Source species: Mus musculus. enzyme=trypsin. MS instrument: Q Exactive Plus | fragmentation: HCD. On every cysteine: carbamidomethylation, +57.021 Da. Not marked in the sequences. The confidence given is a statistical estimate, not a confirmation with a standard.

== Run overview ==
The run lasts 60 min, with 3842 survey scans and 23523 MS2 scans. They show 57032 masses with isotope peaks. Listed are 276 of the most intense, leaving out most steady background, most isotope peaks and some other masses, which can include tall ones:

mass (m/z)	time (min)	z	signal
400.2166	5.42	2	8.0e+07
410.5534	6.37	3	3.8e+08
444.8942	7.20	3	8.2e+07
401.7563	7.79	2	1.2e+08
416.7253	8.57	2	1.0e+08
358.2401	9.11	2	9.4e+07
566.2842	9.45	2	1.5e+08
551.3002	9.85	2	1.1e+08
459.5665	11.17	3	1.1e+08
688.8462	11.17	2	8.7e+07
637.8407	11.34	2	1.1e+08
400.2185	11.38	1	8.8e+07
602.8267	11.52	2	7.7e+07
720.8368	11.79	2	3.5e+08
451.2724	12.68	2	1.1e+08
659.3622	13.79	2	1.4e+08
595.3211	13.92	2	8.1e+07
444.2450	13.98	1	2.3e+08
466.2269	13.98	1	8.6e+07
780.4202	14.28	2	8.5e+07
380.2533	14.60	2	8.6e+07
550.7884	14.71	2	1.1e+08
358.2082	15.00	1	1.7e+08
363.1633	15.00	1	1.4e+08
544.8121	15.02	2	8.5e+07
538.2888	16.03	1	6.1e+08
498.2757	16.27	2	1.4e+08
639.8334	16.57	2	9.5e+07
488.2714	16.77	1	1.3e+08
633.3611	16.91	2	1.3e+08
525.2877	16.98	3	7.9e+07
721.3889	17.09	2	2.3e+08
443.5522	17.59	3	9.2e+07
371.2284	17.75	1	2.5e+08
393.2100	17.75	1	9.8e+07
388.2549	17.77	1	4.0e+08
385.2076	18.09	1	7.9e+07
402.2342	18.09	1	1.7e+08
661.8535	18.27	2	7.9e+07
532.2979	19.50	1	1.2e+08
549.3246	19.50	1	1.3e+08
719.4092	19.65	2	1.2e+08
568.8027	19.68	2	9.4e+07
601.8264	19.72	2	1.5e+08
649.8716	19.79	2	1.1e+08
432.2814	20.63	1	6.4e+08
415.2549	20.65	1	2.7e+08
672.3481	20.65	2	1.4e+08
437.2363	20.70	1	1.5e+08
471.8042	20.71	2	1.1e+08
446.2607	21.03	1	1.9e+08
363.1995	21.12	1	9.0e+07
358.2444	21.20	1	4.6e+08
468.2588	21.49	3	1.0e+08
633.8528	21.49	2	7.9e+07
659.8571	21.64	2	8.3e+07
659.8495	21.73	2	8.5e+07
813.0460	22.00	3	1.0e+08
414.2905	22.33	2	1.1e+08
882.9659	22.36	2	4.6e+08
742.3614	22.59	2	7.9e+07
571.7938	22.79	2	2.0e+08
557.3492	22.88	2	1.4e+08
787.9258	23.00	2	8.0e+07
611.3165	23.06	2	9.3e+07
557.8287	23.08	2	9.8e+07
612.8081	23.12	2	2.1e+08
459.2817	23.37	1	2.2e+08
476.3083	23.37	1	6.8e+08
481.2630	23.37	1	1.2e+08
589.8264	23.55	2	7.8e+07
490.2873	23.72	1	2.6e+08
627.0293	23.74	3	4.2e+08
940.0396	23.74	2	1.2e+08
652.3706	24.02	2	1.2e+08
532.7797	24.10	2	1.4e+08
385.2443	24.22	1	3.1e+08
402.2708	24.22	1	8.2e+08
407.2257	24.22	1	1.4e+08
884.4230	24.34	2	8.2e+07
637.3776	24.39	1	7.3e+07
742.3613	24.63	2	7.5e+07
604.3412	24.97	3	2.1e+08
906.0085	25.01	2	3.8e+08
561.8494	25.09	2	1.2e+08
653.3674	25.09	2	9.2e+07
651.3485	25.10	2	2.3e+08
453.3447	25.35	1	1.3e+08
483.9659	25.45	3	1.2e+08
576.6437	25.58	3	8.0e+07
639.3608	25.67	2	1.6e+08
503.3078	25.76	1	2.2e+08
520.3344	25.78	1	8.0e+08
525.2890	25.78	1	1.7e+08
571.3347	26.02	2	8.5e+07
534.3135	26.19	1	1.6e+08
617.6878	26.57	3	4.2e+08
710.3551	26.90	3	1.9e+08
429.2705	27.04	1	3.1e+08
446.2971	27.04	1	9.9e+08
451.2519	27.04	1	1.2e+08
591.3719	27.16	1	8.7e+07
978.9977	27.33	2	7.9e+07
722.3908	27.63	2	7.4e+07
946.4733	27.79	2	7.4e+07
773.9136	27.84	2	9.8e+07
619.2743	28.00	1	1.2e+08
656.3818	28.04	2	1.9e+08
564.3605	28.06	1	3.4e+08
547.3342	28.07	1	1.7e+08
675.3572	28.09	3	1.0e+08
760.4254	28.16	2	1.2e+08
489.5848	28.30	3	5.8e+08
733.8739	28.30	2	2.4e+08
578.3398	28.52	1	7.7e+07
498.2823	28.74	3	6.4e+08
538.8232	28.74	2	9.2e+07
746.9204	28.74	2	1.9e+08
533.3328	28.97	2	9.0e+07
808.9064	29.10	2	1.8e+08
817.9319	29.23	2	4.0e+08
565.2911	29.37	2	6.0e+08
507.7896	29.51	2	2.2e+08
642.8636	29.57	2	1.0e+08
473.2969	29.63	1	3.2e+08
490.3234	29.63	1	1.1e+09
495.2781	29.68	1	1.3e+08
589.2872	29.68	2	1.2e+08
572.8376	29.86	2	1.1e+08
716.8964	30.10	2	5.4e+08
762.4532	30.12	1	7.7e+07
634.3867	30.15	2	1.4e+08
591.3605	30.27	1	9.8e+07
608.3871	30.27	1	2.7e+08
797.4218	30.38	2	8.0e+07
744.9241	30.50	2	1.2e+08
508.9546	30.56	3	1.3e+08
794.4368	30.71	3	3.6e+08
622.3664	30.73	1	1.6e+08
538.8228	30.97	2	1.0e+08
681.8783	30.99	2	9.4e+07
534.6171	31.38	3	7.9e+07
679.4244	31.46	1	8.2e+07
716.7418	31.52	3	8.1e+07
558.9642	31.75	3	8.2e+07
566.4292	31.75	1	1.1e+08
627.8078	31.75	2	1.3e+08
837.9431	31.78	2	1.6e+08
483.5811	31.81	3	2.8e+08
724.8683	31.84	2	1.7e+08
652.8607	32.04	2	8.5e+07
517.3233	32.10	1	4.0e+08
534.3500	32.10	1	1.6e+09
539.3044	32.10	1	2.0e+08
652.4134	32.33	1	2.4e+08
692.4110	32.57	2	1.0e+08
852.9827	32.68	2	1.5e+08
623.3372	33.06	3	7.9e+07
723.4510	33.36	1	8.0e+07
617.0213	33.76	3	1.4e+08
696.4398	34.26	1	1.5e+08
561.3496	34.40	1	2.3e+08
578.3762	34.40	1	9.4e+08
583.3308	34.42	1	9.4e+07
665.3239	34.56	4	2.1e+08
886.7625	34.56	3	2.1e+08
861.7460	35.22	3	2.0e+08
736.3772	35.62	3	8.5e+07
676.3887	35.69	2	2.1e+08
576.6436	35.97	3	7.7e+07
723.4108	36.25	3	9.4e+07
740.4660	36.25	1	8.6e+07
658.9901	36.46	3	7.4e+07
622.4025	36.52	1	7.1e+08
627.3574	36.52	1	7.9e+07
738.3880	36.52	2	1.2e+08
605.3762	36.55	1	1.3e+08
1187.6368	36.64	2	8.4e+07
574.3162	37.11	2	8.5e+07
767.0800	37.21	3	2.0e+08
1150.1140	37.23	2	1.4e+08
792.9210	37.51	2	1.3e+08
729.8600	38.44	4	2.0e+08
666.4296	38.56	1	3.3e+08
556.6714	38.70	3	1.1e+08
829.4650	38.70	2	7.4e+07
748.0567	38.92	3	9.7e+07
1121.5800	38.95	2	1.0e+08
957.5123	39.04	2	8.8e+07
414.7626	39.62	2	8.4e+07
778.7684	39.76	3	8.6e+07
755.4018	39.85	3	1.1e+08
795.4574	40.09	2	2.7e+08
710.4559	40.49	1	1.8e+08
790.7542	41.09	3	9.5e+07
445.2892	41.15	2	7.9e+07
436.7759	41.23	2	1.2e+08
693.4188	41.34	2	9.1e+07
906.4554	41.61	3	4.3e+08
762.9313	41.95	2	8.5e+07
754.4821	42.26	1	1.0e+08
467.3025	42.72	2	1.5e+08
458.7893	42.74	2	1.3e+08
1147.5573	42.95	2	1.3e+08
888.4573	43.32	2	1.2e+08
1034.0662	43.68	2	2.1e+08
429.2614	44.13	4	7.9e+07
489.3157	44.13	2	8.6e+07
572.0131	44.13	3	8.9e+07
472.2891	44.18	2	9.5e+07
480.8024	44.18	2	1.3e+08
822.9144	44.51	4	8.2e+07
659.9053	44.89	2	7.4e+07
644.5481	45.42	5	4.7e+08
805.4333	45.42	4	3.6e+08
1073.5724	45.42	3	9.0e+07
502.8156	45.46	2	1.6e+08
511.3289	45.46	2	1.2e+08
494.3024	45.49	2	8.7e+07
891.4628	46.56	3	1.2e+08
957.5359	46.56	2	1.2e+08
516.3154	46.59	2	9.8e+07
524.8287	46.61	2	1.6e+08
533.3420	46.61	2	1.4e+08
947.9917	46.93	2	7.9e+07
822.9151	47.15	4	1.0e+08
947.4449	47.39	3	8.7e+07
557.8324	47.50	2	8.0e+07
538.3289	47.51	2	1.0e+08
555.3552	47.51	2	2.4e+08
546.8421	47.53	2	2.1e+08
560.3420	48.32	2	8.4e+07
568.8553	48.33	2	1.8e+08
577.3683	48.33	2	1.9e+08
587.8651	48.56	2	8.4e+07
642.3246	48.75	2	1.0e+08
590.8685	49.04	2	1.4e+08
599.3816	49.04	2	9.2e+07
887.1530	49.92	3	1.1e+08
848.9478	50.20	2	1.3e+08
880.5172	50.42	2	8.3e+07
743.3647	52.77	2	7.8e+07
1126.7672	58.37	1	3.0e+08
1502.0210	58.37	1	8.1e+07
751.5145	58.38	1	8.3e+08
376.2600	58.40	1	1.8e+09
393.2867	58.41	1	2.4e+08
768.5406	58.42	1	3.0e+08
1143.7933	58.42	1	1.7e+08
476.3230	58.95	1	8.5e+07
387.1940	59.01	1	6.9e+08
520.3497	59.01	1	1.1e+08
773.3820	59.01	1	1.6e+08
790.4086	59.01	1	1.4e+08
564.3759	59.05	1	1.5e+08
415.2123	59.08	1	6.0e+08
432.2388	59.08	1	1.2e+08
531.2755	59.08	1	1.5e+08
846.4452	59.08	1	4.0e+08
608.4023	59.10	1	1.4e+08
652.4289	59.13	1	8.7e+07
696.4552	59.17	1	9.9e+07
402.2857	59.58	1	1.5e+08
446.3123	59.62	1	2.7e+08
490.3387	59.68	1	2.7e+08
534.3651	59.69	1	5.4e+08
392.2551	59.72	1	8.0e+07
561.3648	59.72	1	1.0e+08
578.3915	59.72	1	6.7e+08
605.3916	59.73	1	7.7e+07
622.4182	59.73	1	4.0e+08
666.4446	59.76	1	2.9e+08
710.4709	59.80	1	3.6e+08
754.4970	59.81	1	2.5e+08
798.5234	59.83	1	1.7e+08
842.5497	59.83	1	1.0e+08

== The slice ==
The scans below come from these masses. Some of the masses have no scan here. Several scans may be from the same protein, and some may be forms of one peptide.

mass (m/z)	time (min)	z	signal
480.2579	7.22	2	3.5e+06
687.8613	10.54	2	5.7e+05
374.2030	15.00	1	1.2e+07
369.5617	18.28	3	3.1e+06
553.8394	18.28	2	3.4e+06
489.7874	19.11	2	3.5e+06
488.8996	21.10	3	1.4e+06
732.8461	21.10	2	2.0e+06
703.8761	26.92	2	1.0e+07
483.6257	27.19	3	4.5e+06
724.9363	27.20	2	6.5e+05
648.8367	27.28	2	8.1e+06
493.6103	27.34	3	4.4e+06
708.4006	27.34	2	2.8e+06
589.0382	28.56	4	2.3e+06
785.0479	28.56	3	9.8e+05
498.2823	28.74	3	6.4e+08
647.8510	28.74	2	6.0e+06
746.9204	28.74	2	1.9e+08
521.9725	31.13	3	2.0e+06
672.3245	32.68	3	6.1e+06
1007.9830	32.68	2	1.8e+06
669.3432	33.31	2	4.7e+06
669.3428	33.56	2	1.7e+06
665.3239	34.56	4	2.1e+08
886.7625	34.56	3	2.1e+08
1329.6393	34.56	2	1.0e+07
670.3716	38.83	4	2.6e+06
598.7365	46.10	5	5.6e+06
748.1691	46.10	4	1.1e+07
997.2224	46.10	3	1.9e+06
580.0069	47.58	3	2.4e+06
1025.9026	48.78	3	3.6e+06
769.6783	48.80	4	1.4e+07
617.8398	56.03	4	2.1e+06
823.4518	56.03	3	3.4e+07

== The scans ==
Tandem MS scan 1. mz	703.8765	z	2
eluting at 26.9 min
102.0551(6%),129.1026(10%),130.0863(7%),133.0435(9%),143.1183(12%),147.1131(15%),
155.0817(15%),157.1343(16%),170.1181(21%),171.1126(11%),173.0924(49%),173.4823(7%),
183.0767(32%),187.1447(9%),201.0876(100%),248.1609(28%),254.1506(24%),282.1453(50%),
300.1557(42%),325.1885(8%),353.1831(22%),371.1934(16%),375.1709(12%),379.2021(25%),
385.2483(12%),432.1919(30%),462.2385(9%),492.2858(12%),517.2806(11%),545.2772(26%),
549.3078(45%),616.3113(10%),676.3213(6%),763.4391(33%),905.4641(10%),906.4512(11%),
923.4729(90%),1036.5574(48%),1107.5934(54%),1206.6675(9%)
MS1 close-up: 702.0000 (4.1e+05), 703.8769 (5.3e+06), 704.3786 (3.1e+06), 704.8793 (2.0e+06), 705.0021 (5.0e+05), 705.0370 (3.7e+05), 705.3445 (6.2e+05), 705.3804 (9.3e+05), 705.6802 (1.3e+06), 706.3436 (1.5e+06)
Call: EAVAICK[hydroxyisobutyryl]GLMTK, probability 90%
Fragment annotation:
  102.0551 a_1
  129.1026 y_1-18
  130.0863 y_1-17
  133.0435 Imm-C(cam)
  143.1183 int(AV-28)
  147.1131 y_1
  171.1126 int(AV)
  173.0924 a_2
  183.0767 b_2-18
  201.0876 b_2
  248.1609 y_2
  282.1453 b_3-18
  300.1557 b_3
  353.1831 b_4-18
  371.1934 b_4
  375.1709 int(CK[hydroxyisobutyryl])
  379.2021 y_3
  385.2483 int(K[hydroxyisobutyryl]GL)
  432.1919 int(CK[hydroxyisobutyryl]G)
  462.2385 y_7^2+
  492.2858 y_4
  545.2772 int(ICK[hydroxyisobutyryl]G)
  549.3078 y_5
  763.4391 y_6
  905.4641 y_7-18
  906.4512 y_7-17
  923.4729 y_7
  1036.5574 y_8
  1107.5934 y_9
  1206.6675 y_10

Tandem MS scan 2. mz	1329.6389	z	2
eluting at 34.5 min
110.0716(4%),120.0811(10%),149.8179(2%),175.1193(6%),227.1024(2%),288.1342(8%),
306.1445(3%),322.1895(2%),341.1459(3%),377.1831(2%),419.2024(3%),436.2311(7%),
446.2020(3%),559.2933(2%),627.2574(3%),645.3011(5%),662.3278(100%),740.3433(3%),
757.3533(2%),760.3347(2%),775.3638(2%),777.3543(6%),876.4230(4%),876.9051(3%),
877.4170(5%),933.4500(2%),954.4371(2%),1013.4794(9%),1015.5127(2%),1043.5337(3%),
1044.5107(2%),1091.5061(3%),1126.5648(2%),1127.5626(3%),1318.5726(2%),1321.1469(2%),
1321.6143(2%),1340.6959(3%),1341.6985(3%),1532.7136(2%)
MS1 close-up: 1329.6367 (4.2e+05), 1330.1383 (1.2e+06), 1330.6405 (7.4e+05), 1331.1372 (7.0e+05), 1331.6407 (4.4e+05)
Call: GTFASLSELHCDK[hydroxyisobutyryl]LHVDPENFR, probability 90%
Fragment annotation:
  110.0716 Imm-H
  120.0811 Imm-F
  175.1193 y_1
  227.1024 int(PE)
  288.1342 b_3-18
  306.1445 b_3
  322.1895 y_2
  341.1459 int(PEN)
  377.1831 b_4
  419.2024 y_3-17
  436.2311 y_3
  446.2020 b_5-18
  559.2933 b_6-18
  627.2574 int(HCDK[hydroxyisobutyryl])
  645.3011 y_5-17
  662.3278 y_5
  760.3347 y_6-17
  775.3638 b_8-18
  777.3543 y_6
  876.4230 y_7
  876.9051 y_13^2+
  933.4500 y_14^2+
  1013.4794 y_8
  1126.5648 y_9
  1127.5626 y_9 iso1
  1318.5726 b_12
  1340.6959 y_10
  1341.6985 y_10 iso1
  1532.7136 b_13

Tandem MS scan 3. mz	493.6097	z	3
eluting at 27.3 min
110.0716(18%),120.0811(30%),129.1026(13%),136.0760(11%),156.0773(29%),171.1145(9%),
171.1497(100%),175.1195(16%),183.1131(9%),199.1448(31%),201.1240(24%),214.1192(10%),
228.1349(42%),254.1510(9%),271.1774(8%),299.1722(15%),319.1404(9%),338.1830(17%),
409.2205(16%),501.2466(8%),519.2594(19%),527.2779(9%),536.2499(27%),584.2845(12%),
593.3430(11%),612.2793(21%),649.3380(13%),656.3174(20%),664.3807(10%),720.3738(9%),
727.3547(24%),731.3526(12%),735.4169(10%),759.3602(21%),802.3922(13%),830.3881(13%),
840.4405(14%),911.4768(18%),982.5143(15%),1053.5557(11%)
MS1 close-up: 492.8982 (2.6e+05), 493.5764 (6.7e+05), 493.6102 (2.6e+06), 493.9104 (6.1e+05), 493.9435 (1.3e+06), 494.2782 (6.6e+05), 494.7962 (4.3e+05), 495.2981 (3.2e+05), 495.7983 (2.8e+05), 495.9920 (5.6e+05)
Call: VVAGVAAALAHK[Lactyl]YH, probability 90%
Fragment annotation:
  110.0716 Imm-H
  136.0760 Imm-Y
  156.0773 y_1
  171.1145 int(VA)
  171.1497 a_2
  199.1448 b_2
  214.1192 int(AAA)
  228.1349 int(VAG)
  299.1722 int(AGVA)
  319.1404 y_2
  338.1830 int(HK[Lactyl])
  409.2205 int(AHK[Lactyl])
  501.2466 y_3-18
  519.2594 y_3
  527.2779 y_9^2+
  656.3174 y_4
  727.3547 y_5
  840.4405 y_6
  911.4768 y_7
  982.5143 y_8
  1053.5557 y_9

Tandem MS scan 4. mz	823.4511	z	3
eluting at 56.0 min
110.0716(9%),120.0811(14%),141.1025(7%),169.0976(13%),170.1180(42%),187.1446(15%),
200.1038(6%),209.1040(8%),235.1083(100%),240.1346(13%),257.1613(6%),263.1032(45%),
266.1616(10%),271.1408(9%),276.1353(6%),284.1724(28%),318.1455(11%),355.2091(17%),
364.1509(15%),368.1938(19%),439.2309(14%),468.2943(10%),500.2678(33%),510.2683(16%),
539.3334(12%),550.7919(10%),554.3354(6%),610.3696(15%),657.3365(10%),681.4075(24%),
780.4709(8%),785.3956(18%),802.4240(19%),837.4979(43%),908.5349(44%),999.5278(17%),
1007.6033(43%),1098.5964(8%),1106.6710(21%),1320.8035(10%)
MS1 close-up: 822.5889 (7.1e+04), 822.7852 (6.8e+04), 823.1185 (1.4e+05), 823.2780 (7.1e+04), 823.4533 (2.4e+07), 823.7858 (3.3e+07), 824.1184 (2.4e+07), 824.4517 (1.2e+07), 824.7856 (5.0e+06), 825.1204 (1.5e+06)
Call: DFTPAAQAAFQK[hydroxyisobutyryl]VVAGVAAALAHK, probability 90%
Fragment annotation:
  110.0716 Imm-H
  120.0811 Imm-F
  141.1025 int(PA-28)
  169.0976 int(PA)
  200.1038 int(AQ)
  209.1040 int(AH)
  235.1083 a_2
  240.1346 int(PAA)
  263.1032 b_2
  266.1616 y_2-18
  271.1408 int(AAQ)
  276.1353 int(FQ)
  284.1724 y_2
  355.2091 y_3
  364.1509 b_3
  368.1938 int(PAAQ)
  439.2309 int(PAAQA)
  468.2943 y_4
  510.2683 int(PAAQAA)
  539.3334 y_5
  610.3696 y_6
  681.4075 y_7
  780.4709 y_8
  837.4979 y_9
  908.5349 y_10
  1007.6033 y_11
  1106.6710 y_12
  1320.8035 y_13

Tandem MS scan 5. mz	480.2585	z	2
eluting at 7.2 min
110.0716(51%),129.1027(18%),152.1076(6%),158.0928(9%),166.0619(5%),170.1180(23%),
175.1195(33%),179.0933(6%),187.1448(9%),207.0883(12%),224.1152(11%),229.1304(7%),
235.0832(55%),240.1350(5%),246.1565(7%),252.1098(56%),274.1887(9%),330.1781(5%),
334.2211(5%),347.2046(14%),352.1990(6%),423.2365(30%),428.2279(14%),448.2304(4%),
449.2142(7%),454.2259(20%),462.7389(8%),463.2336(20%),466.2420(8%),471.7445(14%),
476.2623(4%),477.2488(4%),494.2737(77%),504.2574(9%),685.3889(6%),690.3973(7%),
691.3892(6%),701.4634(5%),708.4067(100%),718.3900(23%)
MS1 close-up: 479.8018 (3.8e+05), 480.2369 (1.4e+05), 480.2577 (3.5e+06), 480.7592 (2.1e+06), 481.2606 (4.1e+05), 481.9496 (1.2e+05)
Call: NHK[hydroxyisobutyryl]FTAR, probability 90%
Fragment annotation:
  110.0716 Imm-H
  158.0928 y_1-17
  175.1195 y_1
  224.1152 a_2
  229.1304 y_2-17
  235.0832 b_2-17
  246.1565 y_2
  252.1098 b_2
  330.1781 y_3-17
  347.2046 y_3
  352.1990 int(HK[hydroxyisobutyryl])
  423.2365 y_6^2+
  448.2304 b_3-18
  449.2142 b_3-17
  466.2420 b_3
  471.7445 precursor-17^2+
  476.2623 y_4-18
  477.2488 y_4-17
  494.2737 y_4
  690.3973 y_5-18
  708.4067 y_5

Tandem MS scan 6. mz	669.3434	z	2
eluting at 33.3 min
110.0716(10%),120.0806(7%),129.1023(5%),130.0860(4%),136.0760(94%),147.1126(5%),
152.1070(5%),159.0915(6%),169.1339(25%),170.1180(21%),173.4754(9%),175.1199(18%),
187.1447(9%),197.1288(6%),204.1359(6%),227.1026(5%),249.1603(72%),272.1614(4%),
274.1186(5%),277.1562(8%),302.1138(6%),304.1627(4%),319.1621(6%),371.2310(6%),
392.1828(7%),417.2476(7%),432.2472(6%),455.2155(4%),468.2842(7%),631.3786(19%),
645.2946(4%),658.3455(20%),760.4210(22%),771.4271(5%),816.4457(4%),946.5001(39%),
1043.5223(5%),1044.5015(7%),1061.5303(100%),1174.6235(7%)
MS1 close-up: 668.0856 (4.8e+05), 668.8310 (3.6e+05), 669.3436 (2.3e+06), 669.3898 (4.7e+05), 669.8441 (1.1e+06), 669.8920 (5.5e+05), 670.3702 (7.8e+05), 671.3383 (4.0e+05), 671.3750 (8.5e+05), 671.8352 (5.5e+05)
Call: YIDWEK[hydroxyisobutyryl]LER, probability 90%
Fragment annotation:
  136.0760 Imm-Y
  159.0915 Imm-W
  175.1199 y_1
  249.1603 a_2
  274.1186 int(DW-28)
  277.1562 b_2
  302.1138 int(DW)
  304.1627 y_2
  392.1828 b_3
  417.2476 y_3
  631.3786 y_4
  645.2946 int(DWEK[hydroxyisobutyryl])
  760.4210 y_5
  946.5001 y_6
  1043.5223 y_7-18
  1044.5015 y_7-17
  1061.5303 y_7
  1174.6235 y_8

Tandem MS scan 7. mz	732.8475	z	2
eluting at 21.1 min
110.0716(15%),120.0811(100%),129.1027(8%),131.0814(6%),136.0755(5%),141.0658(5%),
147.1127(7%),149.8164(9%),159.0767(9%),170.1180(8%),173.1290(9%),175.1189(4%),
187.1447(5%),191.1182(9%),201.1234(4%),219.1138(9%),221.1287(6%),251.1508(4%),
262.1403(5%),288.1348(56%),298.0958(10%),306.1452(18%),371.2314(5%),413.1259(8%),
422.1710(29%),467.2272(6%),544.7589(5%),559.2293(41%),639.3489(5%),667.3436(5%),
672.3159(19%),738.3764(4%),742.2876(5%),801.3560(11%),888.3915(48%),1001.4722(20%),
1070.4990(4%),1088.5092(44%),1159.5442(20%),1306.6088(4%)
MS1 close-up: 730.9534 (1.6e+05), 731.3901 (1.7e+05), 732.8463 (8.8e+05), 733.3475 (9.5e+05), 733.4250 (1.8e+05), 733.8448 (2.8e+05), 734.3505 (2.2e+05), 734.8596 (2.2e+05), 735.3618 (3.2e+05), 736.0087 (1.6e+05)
Call: GTFASLSELHCDK, probability 99%
Fragment annotation:
  110.0716 Imm-H
  120.0811 Imm-F
  129.1027 y_1-18
  131.0814 a_2
  141.0658 b_2-18
  147.1127 y_1
  159.0767 b_2
  173.1290 int(SL-28)
  191.1182 int(FA-28)
  201.1234 int(SL)
  219.1138 int(FA)
  251.1508 int(LH)
  262.1403 y_2
  288.1348 b_3-18
  298.0958 int(HC)
  306.1452 b_3
  413.1259 int(HCD)
  422.1710 y_3
  467.2272 int(SELH)
  544.7589 y_9^2+
  559.2293 y_4
  672.3159 y_5
  801.3560 y_6
  888.3915 y_7
  1001.4722 y_8
  1070.4990 y_9-18
  1088.5092 y_9
  1159.5442 y_10
  1306.6088 y_11

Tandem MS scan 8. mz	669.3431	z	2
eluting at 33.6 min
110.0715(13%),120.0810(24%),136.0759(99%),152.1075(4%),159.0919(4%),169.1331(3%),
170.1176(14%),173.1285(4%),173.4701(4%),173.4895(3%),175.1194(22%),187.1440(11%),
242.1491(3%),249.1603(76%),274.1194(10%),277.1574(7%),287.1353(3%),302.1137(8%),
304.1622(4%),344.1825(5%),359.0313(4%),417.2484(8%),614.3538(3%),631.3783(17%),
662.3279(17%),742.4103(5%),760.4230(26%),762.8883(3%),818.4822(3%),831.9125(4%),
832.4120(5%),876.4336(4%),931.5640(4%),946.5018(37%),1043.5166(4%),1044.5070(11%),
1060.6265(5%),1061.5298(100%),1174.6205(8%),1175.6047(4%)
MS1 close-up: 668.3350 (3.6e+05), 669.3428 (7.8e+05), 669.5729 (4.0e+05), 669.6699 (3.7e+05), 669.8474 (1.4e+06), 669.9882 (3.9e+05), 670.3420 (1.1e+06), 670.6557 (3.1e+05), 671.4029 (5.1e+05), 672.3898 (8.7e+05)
The same precursor as scan 6 and at about the same time. Shared peaks include that scan's y_1, y_2, y_3, y_4, y_5, y_6, y_7 and y_8.
Call: YIDWEK[hydroxyisobutyryl]LER, probability 90%
Fragment annotation:
  136.0759 Imm-Y
  159.0919 Imm-W
  175.1194 y_1
  249.1603 a_2
  274.1194 int(DW-28)
  277.1574 b_2
  287.1353 y_2-17
  302.1137 int(DW)
  304.1622 y_2
  344.1825 int(EK[hydroxyisobutyryl])
  417.2484 y_3
  614.3538 y_4-17
  631.3783 y_4
  742.4103 y_5-18
  760.4230 y_5
  946.5018 y_6
  1043.5166 y_7-18
  1044.5070 y_7-17
  1061.5298 y_7
  1174.6205 y_8

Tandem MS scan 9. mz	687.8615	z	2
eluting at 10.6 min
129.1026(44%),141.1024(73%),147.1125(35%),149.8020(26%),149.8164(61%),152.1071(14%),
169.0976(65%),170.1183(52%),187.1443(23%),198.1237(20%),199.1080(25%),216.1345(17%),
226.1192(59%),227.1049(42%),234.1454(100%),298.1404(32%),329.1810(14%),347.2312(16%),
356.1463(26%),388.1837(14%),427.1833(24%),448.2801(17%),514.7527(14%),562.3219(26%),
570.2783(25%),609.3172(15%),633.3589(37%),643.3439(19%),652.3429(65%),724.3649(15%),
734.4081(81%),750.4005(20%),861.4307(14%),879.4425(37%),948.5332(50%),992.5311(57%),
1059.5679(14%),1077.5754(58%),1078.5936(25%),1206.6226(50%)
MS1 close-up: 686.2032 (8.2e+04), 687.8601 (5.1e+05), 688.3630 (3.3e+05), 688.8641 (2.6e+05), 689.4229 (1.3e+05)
Call: APEEK[hydroxyisobutyryl]TANTISK, probability 90%
Fragment annotation:
  129.1026 y_1-18
  141.1024 a_2
  147.1125 y_1
  169.0976 b_2
  199.1080 int(PE-28)
  216.1345 y_2-18
  227.1049 int(PE)
  234.1454 y_2
  298.1404 b_3
  329.1810 int(NTI)
  347.2312 y_3
  356.1463 int(PEE)
  388.1837 int(TANT)
  427.1833 b_4
  448.2801 y_4
  514.7527 b_9^2+
  562.3219 y_5
  570.2783 int(PEEK[hydroxyisobutyryl])
  633.3589 y_6
  643.3439 y_11-18^2+
  652.3429 y_11^2+
  734.4081 y_7
  948.5332 y_8
  1059.5679 y_9-18
  1077.5754 y_9
  1206.6226 y_10

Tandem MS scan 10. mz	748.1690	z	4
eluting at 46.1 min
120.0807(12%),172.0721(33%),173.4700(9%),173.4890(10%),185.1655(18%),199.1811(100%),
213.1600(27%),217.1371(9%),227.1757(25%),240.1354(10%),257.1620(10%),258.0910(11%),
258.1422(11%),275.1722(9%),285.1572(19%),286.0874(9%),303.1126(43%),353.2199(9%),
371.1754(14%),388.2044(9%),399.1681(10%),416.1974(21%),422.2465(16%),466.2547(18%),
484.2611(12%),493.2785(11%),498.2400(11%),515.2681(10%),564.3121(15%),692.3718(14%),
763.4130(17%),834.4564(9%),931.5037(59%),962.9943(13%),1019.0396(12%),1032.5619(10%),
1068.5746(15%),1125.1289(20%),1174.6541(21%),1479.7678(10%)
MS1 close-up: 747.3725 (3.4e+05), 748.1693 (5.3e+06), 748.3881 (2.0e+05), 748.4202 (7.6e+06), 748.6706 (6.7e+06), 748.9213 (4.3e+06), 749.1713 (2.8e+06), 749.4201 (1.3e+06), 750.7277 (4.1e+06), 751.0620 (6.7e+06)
Call: LLGNMIVIVLGHHLGKDFTPAAQAAFQK, probability 99%
Fragment annotation:
  120.0807 Imm-F
  172.0721 int(GN)
  185.1655 int(IV-28)
  199.1811 a_2
  213.1600 int(IV)
  227.1757 b_2
  240.1354 int(PAA)
  257.1620 y_2-18
  258.1422 y_2-17
  275.1722 y_2
  285.1572 int(LGN)
  303.1126 int(GNM)
  416.1974 int(LGNM)
  422.2465 y_3
  466.2547 y_9^2+
  493.2785 y_4
  564.3121 y_5
  692.3718 y_6
  763.4130 y_7
  834.4564 y_8
  931.5037 y_9
  1019.0396 y_19^2+
  1032.5619 y_10
  1068.5746 y_20^2+
  1125.1289 y_21^2+
  1174.6541 y_22^2+
  1479.7678 y_14

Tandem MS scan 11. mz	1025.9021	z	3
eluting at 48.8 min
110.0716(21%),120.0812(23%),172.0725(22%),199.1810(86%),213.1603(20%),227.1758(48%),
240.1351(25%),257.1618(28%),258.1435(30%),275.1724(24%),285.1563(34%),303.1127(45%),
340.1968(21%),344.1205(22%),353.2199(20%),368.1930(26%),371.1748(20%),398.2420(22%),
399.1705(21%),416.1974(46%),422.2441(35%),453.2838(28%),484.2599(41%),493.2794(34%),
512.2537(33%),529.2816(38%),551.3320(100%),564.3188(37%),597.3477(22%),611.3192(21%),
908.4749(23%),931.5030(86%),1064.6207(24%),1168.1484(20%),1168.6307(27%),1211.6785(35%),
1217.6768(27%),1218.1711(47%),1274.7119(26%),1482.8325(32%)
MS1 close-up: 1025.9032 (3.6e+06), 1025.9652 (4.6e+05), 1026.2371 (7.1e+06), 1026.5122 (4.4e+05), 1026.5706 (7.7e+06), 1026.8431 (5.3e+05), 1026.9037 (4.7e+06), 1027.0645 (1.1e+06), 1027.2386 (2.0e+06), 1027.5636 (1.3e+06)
Call: unknown

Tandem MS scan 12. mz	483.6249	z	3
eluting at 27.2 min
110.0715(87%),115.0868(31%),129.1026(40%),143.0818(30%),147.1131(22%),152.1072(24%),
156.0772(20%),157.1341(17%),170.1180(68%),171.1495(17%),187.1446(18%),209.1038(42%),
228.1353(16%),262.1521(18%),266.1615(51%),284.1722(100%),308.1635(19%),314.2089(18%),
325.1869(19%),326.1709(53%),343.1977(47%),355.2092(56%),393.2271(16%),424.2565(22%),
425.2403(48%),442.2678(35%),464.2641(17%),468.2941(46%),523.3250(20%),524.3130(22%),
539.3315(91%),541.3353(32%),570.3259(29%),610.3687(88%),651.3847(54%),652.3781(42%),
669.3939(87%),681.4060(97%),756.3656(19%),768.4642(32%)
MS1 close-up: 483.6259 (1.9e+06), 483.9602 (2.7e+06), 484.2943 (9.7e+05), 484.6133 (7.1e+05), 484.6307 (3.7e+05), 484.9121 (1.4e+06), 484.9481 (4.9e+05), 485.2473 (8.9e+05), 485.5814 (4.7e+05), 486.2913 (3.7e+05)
Against scan 4, the neutral mass is about 1019.48 Da lighter. Shared peaks include scan 4's y_2, y_3, y_4, y_5, y_6 and y_7.
Call: QK[hydroxyisobutyryl]VVAGVAAALAHK, probability 90%
Fragment annotation:
  110.0715 Imm-H
  115.0868 int(AA-28)
  129.1026 y_1-18
  143.0818 int(AA)
  147.1131 y_1
  209.1038 int(AH)
  228.1353 int(VAG)
  266.1615 y_2-18
  284.1722 y_2
  314.2089 int(K[hydroxyisobutyryl]V)
  325.1869 b_2-18
  326.1709 b_2-17
  343.1977 b_2
  355.2092 y_3
  393.2271 int(ALAH)
  424.2565 b_3-18
  425.2403 b_3-17
  442.2678 b_3
  468.2941 y_4
  523.3250 b_4-18
  524.3130 b_4-17
  539.3315 y_5
  541.3353 b_4
  610.3687 y_6
  651.3847 b_6-18
  669.3939 b_6
  681.4060 y_7
  768.4642 b_7

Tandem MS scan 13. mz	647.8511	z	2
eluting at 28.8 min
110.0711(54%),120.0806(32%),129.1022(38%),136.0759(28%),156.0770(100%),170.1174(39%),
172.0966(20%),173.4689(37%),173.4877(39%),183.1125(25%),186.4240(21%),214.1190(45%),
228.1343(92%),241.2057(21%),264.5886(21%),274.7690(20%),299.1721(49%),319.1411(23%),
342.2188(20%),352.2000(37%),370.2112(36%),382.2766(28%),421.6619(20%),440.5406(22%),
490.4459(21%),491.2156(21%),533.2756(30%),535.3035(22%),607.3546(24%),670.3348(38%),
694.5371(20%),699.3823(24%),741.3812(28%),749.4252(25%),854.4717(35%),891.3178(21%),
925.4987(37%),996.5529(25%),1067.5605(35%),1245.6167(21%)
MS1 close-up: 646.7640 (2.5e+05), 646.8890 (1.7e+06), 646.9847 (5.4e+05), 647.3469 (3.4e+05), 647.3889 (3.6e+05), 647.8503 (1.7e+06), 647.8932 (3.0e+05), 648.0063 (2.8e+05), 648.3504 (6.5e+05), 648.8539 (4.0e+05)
Call: AGVAAALAHK[hydroxyisobutyryl]YH, probability 90%
Fragment annotation:
  110.0711 Imm-H
  136.0759 Imm-Y
  156.0770 y_1
  214.1190 int(AAA)
  228.1343 b_3
  299.1721 b_4
  319.1411 y_2
  352.2000 b_5-18
  370.2112 b_5
  533.2756 y_3
  607.3546 b_8-18
  670.3348 y_4
  741.3812 y_5
  925.4987 y_7
  1067.5605 y_9

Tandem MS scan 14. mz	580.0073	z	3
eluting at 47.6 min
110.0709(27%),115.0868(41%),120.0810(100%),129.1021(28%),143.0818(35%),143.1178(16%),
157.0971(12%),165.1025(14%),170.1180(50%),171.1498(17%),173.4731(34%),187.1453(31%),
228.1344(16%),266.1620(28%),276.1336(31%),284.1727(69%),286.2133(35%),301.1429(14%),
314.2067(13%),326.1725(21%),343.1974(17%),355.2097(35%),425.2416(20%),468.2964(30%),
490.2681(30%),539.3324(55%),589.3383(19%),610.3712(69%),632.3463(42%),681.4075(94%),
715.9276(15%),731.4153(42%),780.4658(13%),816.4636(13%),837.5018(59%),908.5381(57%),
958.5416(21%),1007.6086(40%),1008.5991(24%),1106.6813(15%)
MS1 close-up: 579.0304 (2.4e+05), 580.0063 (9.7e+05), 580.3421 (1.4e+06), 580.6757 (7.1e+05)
Compared with scan 12, the neutral mass is about 289.15 Da heavier. Recurring here: scan 12's y_2, y_3, y_4, y_5, y_6 and y_7. Shifted by that mass: that scan's b_2 to 632.3463 (b_5 here), b_3 to 731.4153 (b_6 here), b_6 to 958.5416 (b_9 here).
Call: AAFQK[hydroxyisobutyryl]VVAGVAAALAHK, probability 90%
Fragment annotation:
  110.0709 Imm-H
  115.0868 a_2
  120.0810 Imm-F
  129.1021 y_1-18
  143.0818 b_2
  157.0971 int(GV)
  228.1344 int(VAG)
  266.1620 y_2-18
  276.1336 int(FQ)
  284.1727 y_2
  286.2133 int(K[hydroxyisobutyryl]V-28)
  314.2067 int(K[hydroxyisobutyryl]V)
  343.1974 int(QK[hydroxyisobutyryl])
  355.2097 y_3
  468.2964 y_4
  490.2681 int(FQK[hydroxyisobutyryl])
  539.3324 y_5
  589.3383 int(FQK[hydroxyisobutyryl]V)
  610.3712 y_6
  632.3463 b_5
  681.4075 y_7
  731.4153 b_6
  780.4658 y_8
  837.5018 y_9
  908.5381 y_10
  958.5416 b_9
  1007.6086 y_11
  1106.6813 y_12

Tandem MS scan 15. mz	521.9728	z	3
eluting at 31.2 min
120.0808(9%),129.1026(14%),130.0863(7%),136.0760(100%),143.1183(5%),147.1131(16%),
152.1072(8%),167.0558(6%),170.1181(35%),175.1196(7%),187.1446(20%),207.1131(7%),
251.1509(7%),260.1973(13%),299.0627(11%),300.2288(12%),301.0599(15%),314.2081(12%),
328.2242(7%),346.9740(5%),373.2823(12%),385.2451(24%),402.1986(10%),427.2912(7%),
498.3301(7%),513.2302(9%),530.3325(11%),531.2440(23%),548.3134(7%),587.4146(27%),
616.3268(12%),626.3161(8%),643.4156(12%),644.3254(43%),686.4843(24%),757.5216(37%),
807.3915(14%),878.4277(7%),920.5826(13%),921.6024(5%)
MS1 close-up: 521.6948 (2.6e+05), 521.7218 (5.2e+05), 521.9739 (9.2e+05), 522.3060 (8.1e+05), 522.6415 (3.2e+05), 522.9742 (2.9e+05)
Call: KGTDELYAVK[hydroxyisobutyryl]ILK, probability 90%
Fragment annotation:
  129.1026 y_1-18
  130.0863 y_1-17
  136.0760 Imm-Y
  147.1131 y_1
  187.1446 y_3^2+
  260.1973 y_2
  300.2288 int(K[hydroxyisobutyryl]I-28)
  314.2081 int(VK[hydroxyisobutyryl])
  328.2242 int(K[hydroxyisobutyryl]I)
  373.2823 y_3
  385.2451 int(AVK[hydroxyisobutyryl])
  402.1986 b_4
  427.2912 int(VK[hydroxyisobutyryl]I)
  498.3301 int(AVK[hydroxyisobutyryl]I)
  513.2302 b_5-18
  531.2440 b_5
  548.3134 int(YAVK[hydroxyisobutyryl])
  587.4146 y_4
  626.3161 b_6-18
  644.3254 b_6
  686.4843 y_5
  757.5216 y_6
  807.3915 b_7
  878.4277 b_8
  920.5826 y_7

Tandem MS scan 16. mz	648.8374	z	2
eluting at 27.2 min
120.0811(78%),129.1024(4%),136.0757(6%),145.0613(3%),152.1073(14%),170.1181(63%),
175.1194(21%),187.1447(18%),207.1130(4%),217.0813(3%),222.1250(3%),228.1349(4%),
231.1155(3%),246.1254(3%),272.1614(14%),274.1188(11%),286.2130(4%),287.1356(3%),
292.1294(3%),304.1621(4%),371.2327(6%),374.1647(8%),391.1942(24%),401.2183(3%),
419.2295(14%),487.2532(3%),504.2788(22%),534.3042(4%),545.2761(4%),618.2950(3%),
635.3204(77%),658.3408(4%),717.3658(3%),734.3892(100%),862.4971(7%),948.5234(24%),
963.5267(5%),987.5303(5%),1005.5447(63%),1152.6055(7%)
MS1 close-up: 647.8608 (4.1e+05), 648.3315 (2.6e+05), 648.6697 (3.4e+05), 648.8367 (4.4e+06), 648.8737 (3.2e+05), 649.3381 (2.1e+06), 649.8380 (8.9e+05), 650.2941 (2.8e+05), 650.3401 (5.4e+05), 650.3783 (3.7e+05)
Call: GSFGK[hydroxyisobutyryl]VMLSER, probability 90%
Fragment annotation:
  120.0811 Imm-F
  145.0613 b_2
  175.1194 y_1
  217.0813 int(SE)
  231.1155 int(VM)
  272.1614 int(GK[hydroxyisobutyryl])
  274.1188 b_3-18
  287.1356 y_2-17
  292.1294 b_3
  304.1621 y_2
  371.2327 int(GK[hydroxyisobutyryl]V)
  374.1647 y_3-17
  391.1942 y_3
  419.2295 int(FGK[hydroxyisobutyryl])
  487.2532 y_4-17
  504.2788 y_4
  545.2761 b_5-18
  618.2950 y_5-17
  635.3204 y_5
  717.3658 y_6-17
  734.3892 y_6
  948.5234 y_7
  987.5303 y_8-18
  1005.5447 y_8
  1152.6055 y_9

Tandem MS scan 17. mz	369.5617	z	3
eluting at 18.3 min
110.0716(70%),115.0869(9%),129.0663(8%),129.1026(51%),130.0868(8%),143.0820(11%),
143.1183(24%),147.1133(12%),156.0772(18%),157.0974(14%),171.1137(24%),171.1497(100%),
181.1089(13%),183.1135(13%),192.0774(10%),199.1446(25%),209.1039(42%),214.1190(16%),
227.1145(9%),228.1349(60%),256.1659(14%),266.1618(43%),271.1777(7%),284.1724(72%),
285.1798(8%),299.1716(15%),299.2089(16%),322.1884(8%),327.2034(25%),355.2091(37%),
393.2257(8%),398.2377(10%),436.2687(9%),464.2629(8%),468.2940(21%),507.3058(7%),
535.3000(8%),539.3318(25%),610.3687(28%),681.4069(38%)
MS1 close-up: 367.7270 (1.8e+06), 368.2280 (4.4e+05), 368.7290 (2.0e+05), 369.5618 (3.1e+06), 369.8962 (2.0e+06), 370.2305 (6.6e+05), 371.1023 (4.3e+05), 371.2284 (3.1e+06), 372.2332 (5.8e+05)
Compared with scan 12, the neutral mass is about 342.19 Da lighter. Recurring here: scan 12's y_1, y_2, y_3, y_4, y_5, y_6 and y_7. Shifted by that mass: scan 12's b_4 to 199.1446 (b_2 here), b_6 to 327.2034 (b_4 here).
Call: VVAGVAAALAHK, probability 99%
Fragment annotation:
  110.0716 Imm-H
  115.0869 int(AA-28)
  129.0663 int(AG)
  129.1026 y_1-18
  130.0868 y_1-17
  143.0820 int(AA)
  143.1183 int(VA-28)
  147.1133 y_1
  157.0974 int(GV)
  171.1137 int(VA)
  171.1497 a_2
  181.1089 int(AH-28)
  199.1446 b_2
  209.1039 int(AH)
  214.1190 int(AAA)
  228.1349 int(VAG)
  256.1659 int(AAL)
  266.1618 y_2-18
  284.1724 y_2
  299.1716 int(AGVA)
  299.2089 a_4
  322.1884 int(LAH)
  327.2034 b_4
  355.2091 y_3
  393.2257 int(ALAH)
  468.2940 y_4
  539.3318 y_5
  610.3687 y_6
  681.4069 y_7

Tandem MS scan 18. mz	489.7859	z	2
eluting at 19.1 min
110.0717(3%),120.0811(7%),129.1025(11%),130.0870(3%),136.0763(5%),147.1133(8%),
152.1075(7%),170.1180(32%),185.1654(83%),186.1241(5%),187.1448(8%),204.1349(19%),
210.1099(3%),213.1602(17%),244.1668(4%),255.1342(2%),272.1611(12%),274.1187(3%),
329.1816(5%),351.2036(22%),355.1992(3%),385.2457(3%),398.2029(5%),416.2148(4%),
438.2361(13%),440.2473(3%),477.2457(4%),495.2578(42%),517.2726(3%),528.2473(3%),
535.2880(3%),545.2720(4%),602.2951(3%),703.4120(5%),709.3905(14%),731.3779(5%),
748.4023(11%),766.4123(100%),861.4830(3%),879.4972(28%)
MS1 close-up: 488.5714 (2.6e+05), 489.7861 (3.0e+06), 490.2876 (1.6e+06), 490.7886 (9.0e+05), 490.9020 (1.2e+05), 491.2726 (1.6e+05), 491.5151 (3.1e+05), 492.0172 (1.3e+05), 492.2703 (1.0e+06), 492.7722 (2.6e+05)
Call: VLGK[hydroxyisobutyryl]GSFGK, probability 90%
Fragment annotation:
  120.0811 Imm-F
  129.1025 y_1-18
  130.0870 y_1-17
  147.1133 y_1
  185.1654 a_2
  186.1241 y_2-18
  204.1349 y_2
  213.1602 b_2
  244.1668 int(GK[hydroxyisobutyryl]-28)
  272.1611 int(GK[hydroxyisobutyryl])
  329.1816 int(GK[hydroxyisobutyryl]G)
  351.2036 y_3
  355.1992 y_6^2+
  385.2457 int(LGK[hydroxyisobutyryl])
  416.2148 int(GK[hydroxyisobutyryl]GS)
  438.2361 y_4
  440.2473 y_8^2+
  477.2457 y_5-18
  495.2578 y_5
  709.3905 y_6
  748.4023 y_7-18
  766.4123 y_7
  861.4830 y_8-18
  879.4972 y_8

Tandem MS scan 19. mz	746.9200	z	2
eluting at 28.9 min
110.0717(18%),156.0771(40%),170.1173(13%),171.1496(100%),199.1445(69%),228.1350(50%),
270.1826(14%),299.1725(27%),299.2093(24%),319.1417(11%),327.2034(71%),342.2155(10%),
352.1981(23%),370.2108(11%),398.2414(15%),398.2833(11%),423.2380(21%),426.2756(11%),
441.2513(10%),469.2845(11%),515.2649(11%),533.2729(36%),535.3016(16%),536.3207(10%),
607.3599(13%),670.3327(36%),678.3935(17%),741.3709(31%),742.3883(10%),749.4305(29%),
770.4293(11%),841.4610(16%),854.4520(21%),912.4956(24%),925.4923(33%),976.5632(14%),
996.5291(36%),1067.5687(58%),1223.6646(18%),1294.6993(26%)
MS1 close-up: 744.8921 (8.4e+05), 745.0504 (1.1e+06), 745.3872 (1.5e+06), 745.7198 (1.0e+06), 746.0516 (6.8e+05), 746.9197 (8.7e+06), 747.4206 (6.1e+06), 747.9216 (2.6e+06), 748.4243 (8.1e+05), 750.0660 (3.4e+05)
Compared with scan 13, the neutral mass is about 198.14 Da heavier. Shared peaks include scan 13's y_1, y_2, y_3, y_4, y_5, y_7 and y_9. Moved by the same mass: that scan's b_3 to 426.2756 (b_5 here).
Call: VVAGVAAALAHK[hydroxyisobutyryl]YH, probability 90%
Fragment annotation:
  110.0717 Imm-H
  156.0771 y_1
  171.1496 a_2
  199.1445 b_2
  228.1350 int(VAG)
  270.1826 b_3
  299.1725 int(AGVA)
  299.2093 a_4
  319.1417 y_2
  327.2034 b_4
  352.1981 int(HK[hydroxyisobutyryl])
  423.2380 int(AHK[hydroxyisobutyryl])
  426.2756 b_5
  515.2649 y_3-18
  533.2729 y_3
  536.3207 int(LAHK[hydroxyisobutyryl])
  670.3327 y_4
  741.3709 y_5
  854.4520 y_6
  925.4923 y_7
  996.5291 y_8
  1067.5687 y_9
  1223.6646 y_11
  1294.6993 y_12

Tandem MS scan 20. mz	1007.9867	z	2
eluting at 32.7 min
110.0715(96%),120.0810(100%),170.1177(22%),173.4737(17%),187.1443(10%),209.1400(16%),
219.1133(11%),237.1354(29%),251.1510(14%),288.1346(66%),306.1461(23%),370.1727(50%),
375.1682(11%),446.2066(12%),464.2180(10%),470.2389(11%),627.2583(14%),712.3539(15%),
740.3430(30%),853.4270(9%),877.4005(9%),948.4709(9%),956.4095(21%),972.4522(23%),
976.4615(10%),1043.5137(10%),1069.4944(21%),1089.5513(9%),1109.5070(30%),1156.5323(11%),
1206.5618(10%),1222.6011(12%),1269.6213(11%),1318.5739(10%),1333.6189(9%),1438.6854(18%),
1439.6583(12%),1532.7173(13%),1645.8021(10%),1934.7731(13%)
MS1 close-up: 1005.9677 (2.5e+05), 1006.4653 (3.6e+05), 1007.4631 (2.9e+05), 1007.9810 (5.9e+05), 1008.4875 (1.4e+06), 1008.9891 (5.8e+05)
Compared with scan 2, the neutral mass is about 643.30 Da lighter. Recurring here: that scan's b_3, b_12 and b_13. Moved by the same mass: scan 2's y_8 to 370.1727 (y_3 here).
Call: GTFASLSELHCDK[hydroxyisobutyryl]LHVD, probability 90%
Fragment annotation:
  110.0715 Imm-H
  120.0810 Imm-F
  209.1400 int(HV-28)
  219.1133 int(FA)
  237.1354 int(HV)
  251.1510 int(LH)
  288.1346 b_3-18
  306.1461 b_3
  370.1727 y_3
  446.2066 b_5-18
  464.2180 b_5
  627.2583 int(HCDK[hydroxyisobutyryl])
  972.4522 y_7
  1043.5137 b_10
  1109.5070 y_8
  1222.6011 y_9
  1318.5739 b_12
  1333.6189 y_10-18
  1438.6854 y_11
  1532.7173 b_13
  1645.8021 b_14

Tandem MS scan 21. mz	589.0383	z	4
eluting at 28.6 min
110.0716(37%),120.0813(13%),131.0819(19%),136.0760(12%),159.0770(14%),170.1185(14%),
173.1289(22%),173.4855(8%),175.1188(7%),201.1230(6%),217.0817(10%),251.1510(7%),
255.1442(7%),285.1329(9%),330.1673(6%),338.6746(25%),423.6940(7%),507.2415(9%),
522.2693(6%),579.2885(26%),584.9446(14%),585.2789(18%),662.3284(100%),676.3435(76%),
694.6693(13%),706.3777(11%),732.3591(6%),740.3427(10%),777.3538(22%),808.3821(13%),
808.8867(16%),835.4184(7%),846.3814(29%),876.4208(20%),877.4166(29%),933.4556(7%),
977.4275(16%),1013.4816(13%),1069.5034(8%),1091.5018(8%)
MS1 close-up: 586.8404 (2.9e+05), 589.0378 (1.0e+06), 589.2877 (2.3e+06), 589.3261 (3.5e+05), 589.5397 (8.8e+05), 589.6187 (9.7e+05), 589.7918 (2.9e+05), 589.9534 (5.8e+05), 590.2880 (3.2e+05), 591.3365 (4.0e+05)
Relative to scan 2, the neutral mass is about 305.14 Da lighter. Shared peaks include that scan's y_1, y_5, y_6, y_7, y_8 and y_14^2+.
Call: ASLSELHCDK[hydroxyisobutyryl]LHVDPENFR, probability 90%
Fragment annotation:
  110.0716 Imm-H
  120.0813 Imm-F
  131.0819 a_2
  159.0770 b_2
  173.1289 int(SL-28)
  175.1188 y_1
  201.1230 int(SL)
  217.0817 int(SE)
  251.1510 int(LH)
  330.1673 int(DK[hydroxyisobutyryl])
  507.2415 y_8^2+
  584.9446 y_13^3+
  585.2789 y_13^3+ iso1
  662.3284 y_5
  694.6693 y_16^3+
  732.3591 y_17^3+
  777.3538 y_6
  808.3821 y_12^2+
  808.8867 y_12^2+ iso1
  876.4208 y_7
  933.4556 y_14^2+
  1013.4816 y_8

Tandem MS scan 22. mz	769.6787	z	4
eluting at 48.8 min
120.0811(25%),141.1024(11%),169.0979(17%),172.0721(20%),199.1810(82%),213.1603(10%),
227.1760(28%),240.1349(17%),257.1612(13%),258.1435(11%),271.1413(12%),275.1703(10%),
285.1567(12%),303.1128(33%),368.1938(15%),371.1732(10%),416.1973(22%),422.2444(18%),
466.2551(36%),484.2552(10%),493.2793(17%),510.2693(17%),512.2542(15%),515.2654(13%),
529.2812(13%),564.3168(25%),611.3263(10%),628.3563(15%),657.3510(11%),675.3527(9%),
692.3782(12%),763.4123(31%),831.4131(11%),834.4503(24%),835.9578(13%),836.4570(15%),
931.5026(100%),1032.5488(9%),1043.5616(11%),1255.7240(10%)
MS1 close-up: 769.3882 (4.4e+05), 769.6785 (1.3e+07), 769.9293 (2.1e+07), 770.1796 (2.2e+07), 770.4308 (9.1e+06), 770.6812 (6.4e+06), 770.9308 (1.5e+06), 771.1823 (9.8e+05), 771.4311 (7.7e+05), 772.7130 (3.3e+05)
Call: LLGNMIVIVLGHHLGK[hydroxyisobutyryl]DFTPAAQAAFQK, probability 30%
Fragment annotation:
  120.0811 Imm-F
  141.1024 int(PA-28)
  169.0979 int(PA)
  172.0721 int(GN)
  199.1810 a_2
  213.1603 int(IV)
  227.1760 b_2
  240.1349 int(PAA)
  257.1612 y_2-18
  258.1435 y_2-17
  271.1413 int(AAQ)
  275.1703 y_2
  285.1567 int(LGN)
  303.1128 int(GNM)
  368.1938 int(PAAQ)
  416.1973 int(LGNM)
  422.2444 y_3
  466.2551 y_9^2+
  493.2793 y_4
  510.2693 int(PAAQAA)
  512.2542 b_5-17
  529.2812 b_5
  564.3168 y_5
  675.3527 y_6-17
  692.3782 y_6
  763.4123 y_7
  834.4503 y_8
  931.5026 y_9
  1032.5488 y_10

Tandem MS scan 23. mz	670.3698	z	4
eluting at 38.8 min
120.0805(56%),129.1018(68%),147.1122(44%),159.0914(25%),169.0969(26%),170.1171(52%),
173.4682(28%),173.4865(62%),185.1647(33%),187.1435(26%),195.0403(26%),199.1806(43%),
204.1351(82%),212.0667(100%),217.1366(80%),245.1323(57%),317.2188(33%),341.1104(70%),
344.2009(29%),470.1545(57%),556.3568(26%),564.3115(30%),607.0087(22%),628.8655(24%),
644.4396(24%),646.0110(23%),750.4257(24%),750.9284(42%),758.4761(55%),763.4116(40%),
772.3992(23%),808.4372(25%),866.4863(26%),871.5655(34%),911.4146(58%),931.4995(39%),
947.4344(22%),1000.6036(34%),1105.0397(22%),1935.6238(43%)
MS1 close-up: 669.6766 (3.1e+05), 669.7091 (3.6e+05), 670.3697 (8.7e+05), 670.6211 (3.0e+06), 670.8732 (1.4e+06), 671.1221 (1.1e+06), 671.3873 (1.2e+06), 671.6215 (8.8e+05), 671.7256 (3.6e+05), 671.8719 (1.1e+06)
Call: MIVIVLGHHLGK[hydroxyisobutyryl]DFTPAAQAAFQK, probability 40%
Fragment annotation:
  120.0805 Imm-F
  129.1018 y_1-18
  147.1122 y_1
  217.1366 a_2
  245.1323 b_2
  344.2009 b_3
  556.3568 b_5
  564.3115 y_5
  750.4257 b_13^2+
  750.9284 b_13^2+ iso1
  763.4116 y_7
  931.4995 y_9

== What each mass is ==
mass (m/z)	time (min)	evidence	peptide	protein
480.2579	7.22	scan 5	NHK[hydroxyisobutyryl]FTAR	Prkcb
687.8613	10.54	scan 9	APEEK[hydroxyisobutyryl]TANTISK	Prkcb
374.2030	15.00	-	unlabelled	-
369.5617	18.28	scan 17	VVAGVAAALAHK	Hbb-bs
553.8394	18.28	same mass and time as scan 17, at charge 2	VVAGVAAALAHK	Hbb-bs
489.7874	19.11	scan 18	VLGK[hydroxyisobutyryl]GSFGK	Prkcb (or a close relative)
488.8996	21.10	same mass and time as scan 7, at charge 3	GTFASLSELHCDK	Hbb-bs (or a close relative)
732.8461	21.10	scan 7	GTFASLSELHCDK	Hbb-bs (or a close relative)
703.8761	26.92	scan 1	EAVAICK[hydroxyisobutyryl]GLMTK	Prkcb
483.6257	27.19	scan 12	QK[hydroxyisobutyryl]VVAGVAAALAHK	Hbb-bs
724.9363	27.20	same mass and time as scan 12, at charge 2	QK[hydroxyisobutyryl]VVAGVAAALAHK	Hbb-bs
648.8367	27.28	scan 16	GSFGK[hydroxyisobutyryl]VMLSER	Prkcb
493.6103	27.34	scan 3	VVAGVAAALAHK[Lactyl]YH	Hbb-bs
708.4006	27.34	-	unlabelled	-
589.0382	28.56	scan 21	ASLSELHCDK[hydroxyisobutyryl]LHVDPENFR	Hbb-bs (or a close relative)
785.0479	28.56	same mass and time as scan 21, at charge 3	ASLSELHCDK[hydroxyisobutyryl]LHVDPENFR	Hbb-bs (or a close relative)
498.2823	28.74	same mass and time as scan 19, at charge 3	VVAGVAAALAHK[hydroxyisobutyryl]YH	Hbb-bs
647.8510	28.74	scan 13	AGVAAALAHK[hydroxyisobutyryl]YH	Hbb-bs
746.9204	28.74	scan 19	VVAGVAAALAHK[hydroxyisobutyryl]YH	Hbb-bs
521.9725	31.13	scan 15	KGTDELYAVK[hydroxyisobutyryl]ILK	Prkcb
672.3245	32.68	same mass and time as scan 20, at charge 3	GTFASLSELHCDK[hydroxyisobutyryl]LHVD	Hbb-bs (or a close relative)
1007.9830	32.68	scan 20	GTFASLSELHCDK[hydroxyisobutyryl]LHVD	Hbb-bs (or a close relative)
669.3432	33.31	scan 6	YIDWEK[hydroxyisobutyryl]LER	Prkcb
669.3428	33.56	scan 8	YIDWEK[hydroxyisobutyryl]LER	Prkcb
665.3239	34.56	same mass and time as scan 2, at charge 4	GTFASLSELHCDK[hydroxyisobutyryl]LHVDPENFR	Hbb-bs (or a close relative)
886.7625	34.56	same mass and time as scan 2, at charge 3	GTFASLSELHCDK[hydroxyisobutyryl]LHVDPENFR	Hbb-bs (or a close relative)
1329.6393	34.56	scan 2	GTFASLSELHCDK[hydroxyisobutyryl]LHVDPENFR	Hbb-bs (or a close relative)
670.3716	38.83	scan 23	MIVIVLGHHLGK[hydroxyisobutyryl]DFTPAAQAAFQK (only a guess)	Hbb-bs, if the peptide is right
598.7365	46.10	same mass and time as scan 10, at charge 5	LLGNMIVIVLGHHLGKDFTPAAQAAFQK	Hbb-bs
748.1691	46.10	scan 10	LLGNMIVIVLGHHLGKDFTPAAQAAFQK	Hbb-bs
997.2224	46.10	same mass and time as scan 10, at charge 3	LLGNMIVIVLGHHLGKDFTPAAQAAFQK	Hbb-bs
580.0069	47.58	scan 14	AAFQK[hydroxyisobutyryl]VVAGVAAALAHK	Hbb-bs
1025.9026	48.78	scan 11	unlabelled	-
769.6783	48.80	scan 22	LLGNMIVIVLGHHLGK[hydroxyisobutyryl]DFTPAAQAAFQK (only a guess)	Hbb-bs, if the peptide is right
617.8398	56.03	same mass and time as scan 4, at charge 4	DFTPAAQAAFQK[hydroxyisobutyryl]VVAGVAAALAHK	Hbb-bs
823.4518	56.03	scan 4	DFTPAAQAAFQK[hydroxyisobutyryl]VVAGVAAALAHK	Hbb-bs

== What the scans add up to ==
- Scans 1, 5, 6, 8, 9, 15, 16 and 18: 7 peptides of Protein kinase C beta type (Prkcb, P68404). These scans cover residues 36-42, 316-327, 347-374, 567-578 and 602-610 of its 671 residues. 1 of the peptides could also come from a close relative.
- Scans 2, 3, 4, 7, 10, 12, 13, 14, 17, 19, 20 and 21: 11 peptides of Beta-globin (Hbb-bs, A8DUK4). These scans cover residues 84-147 of its 147 residues. 4 of the peptides could also come from a close relative. Scans 22 and 23 may belong here too.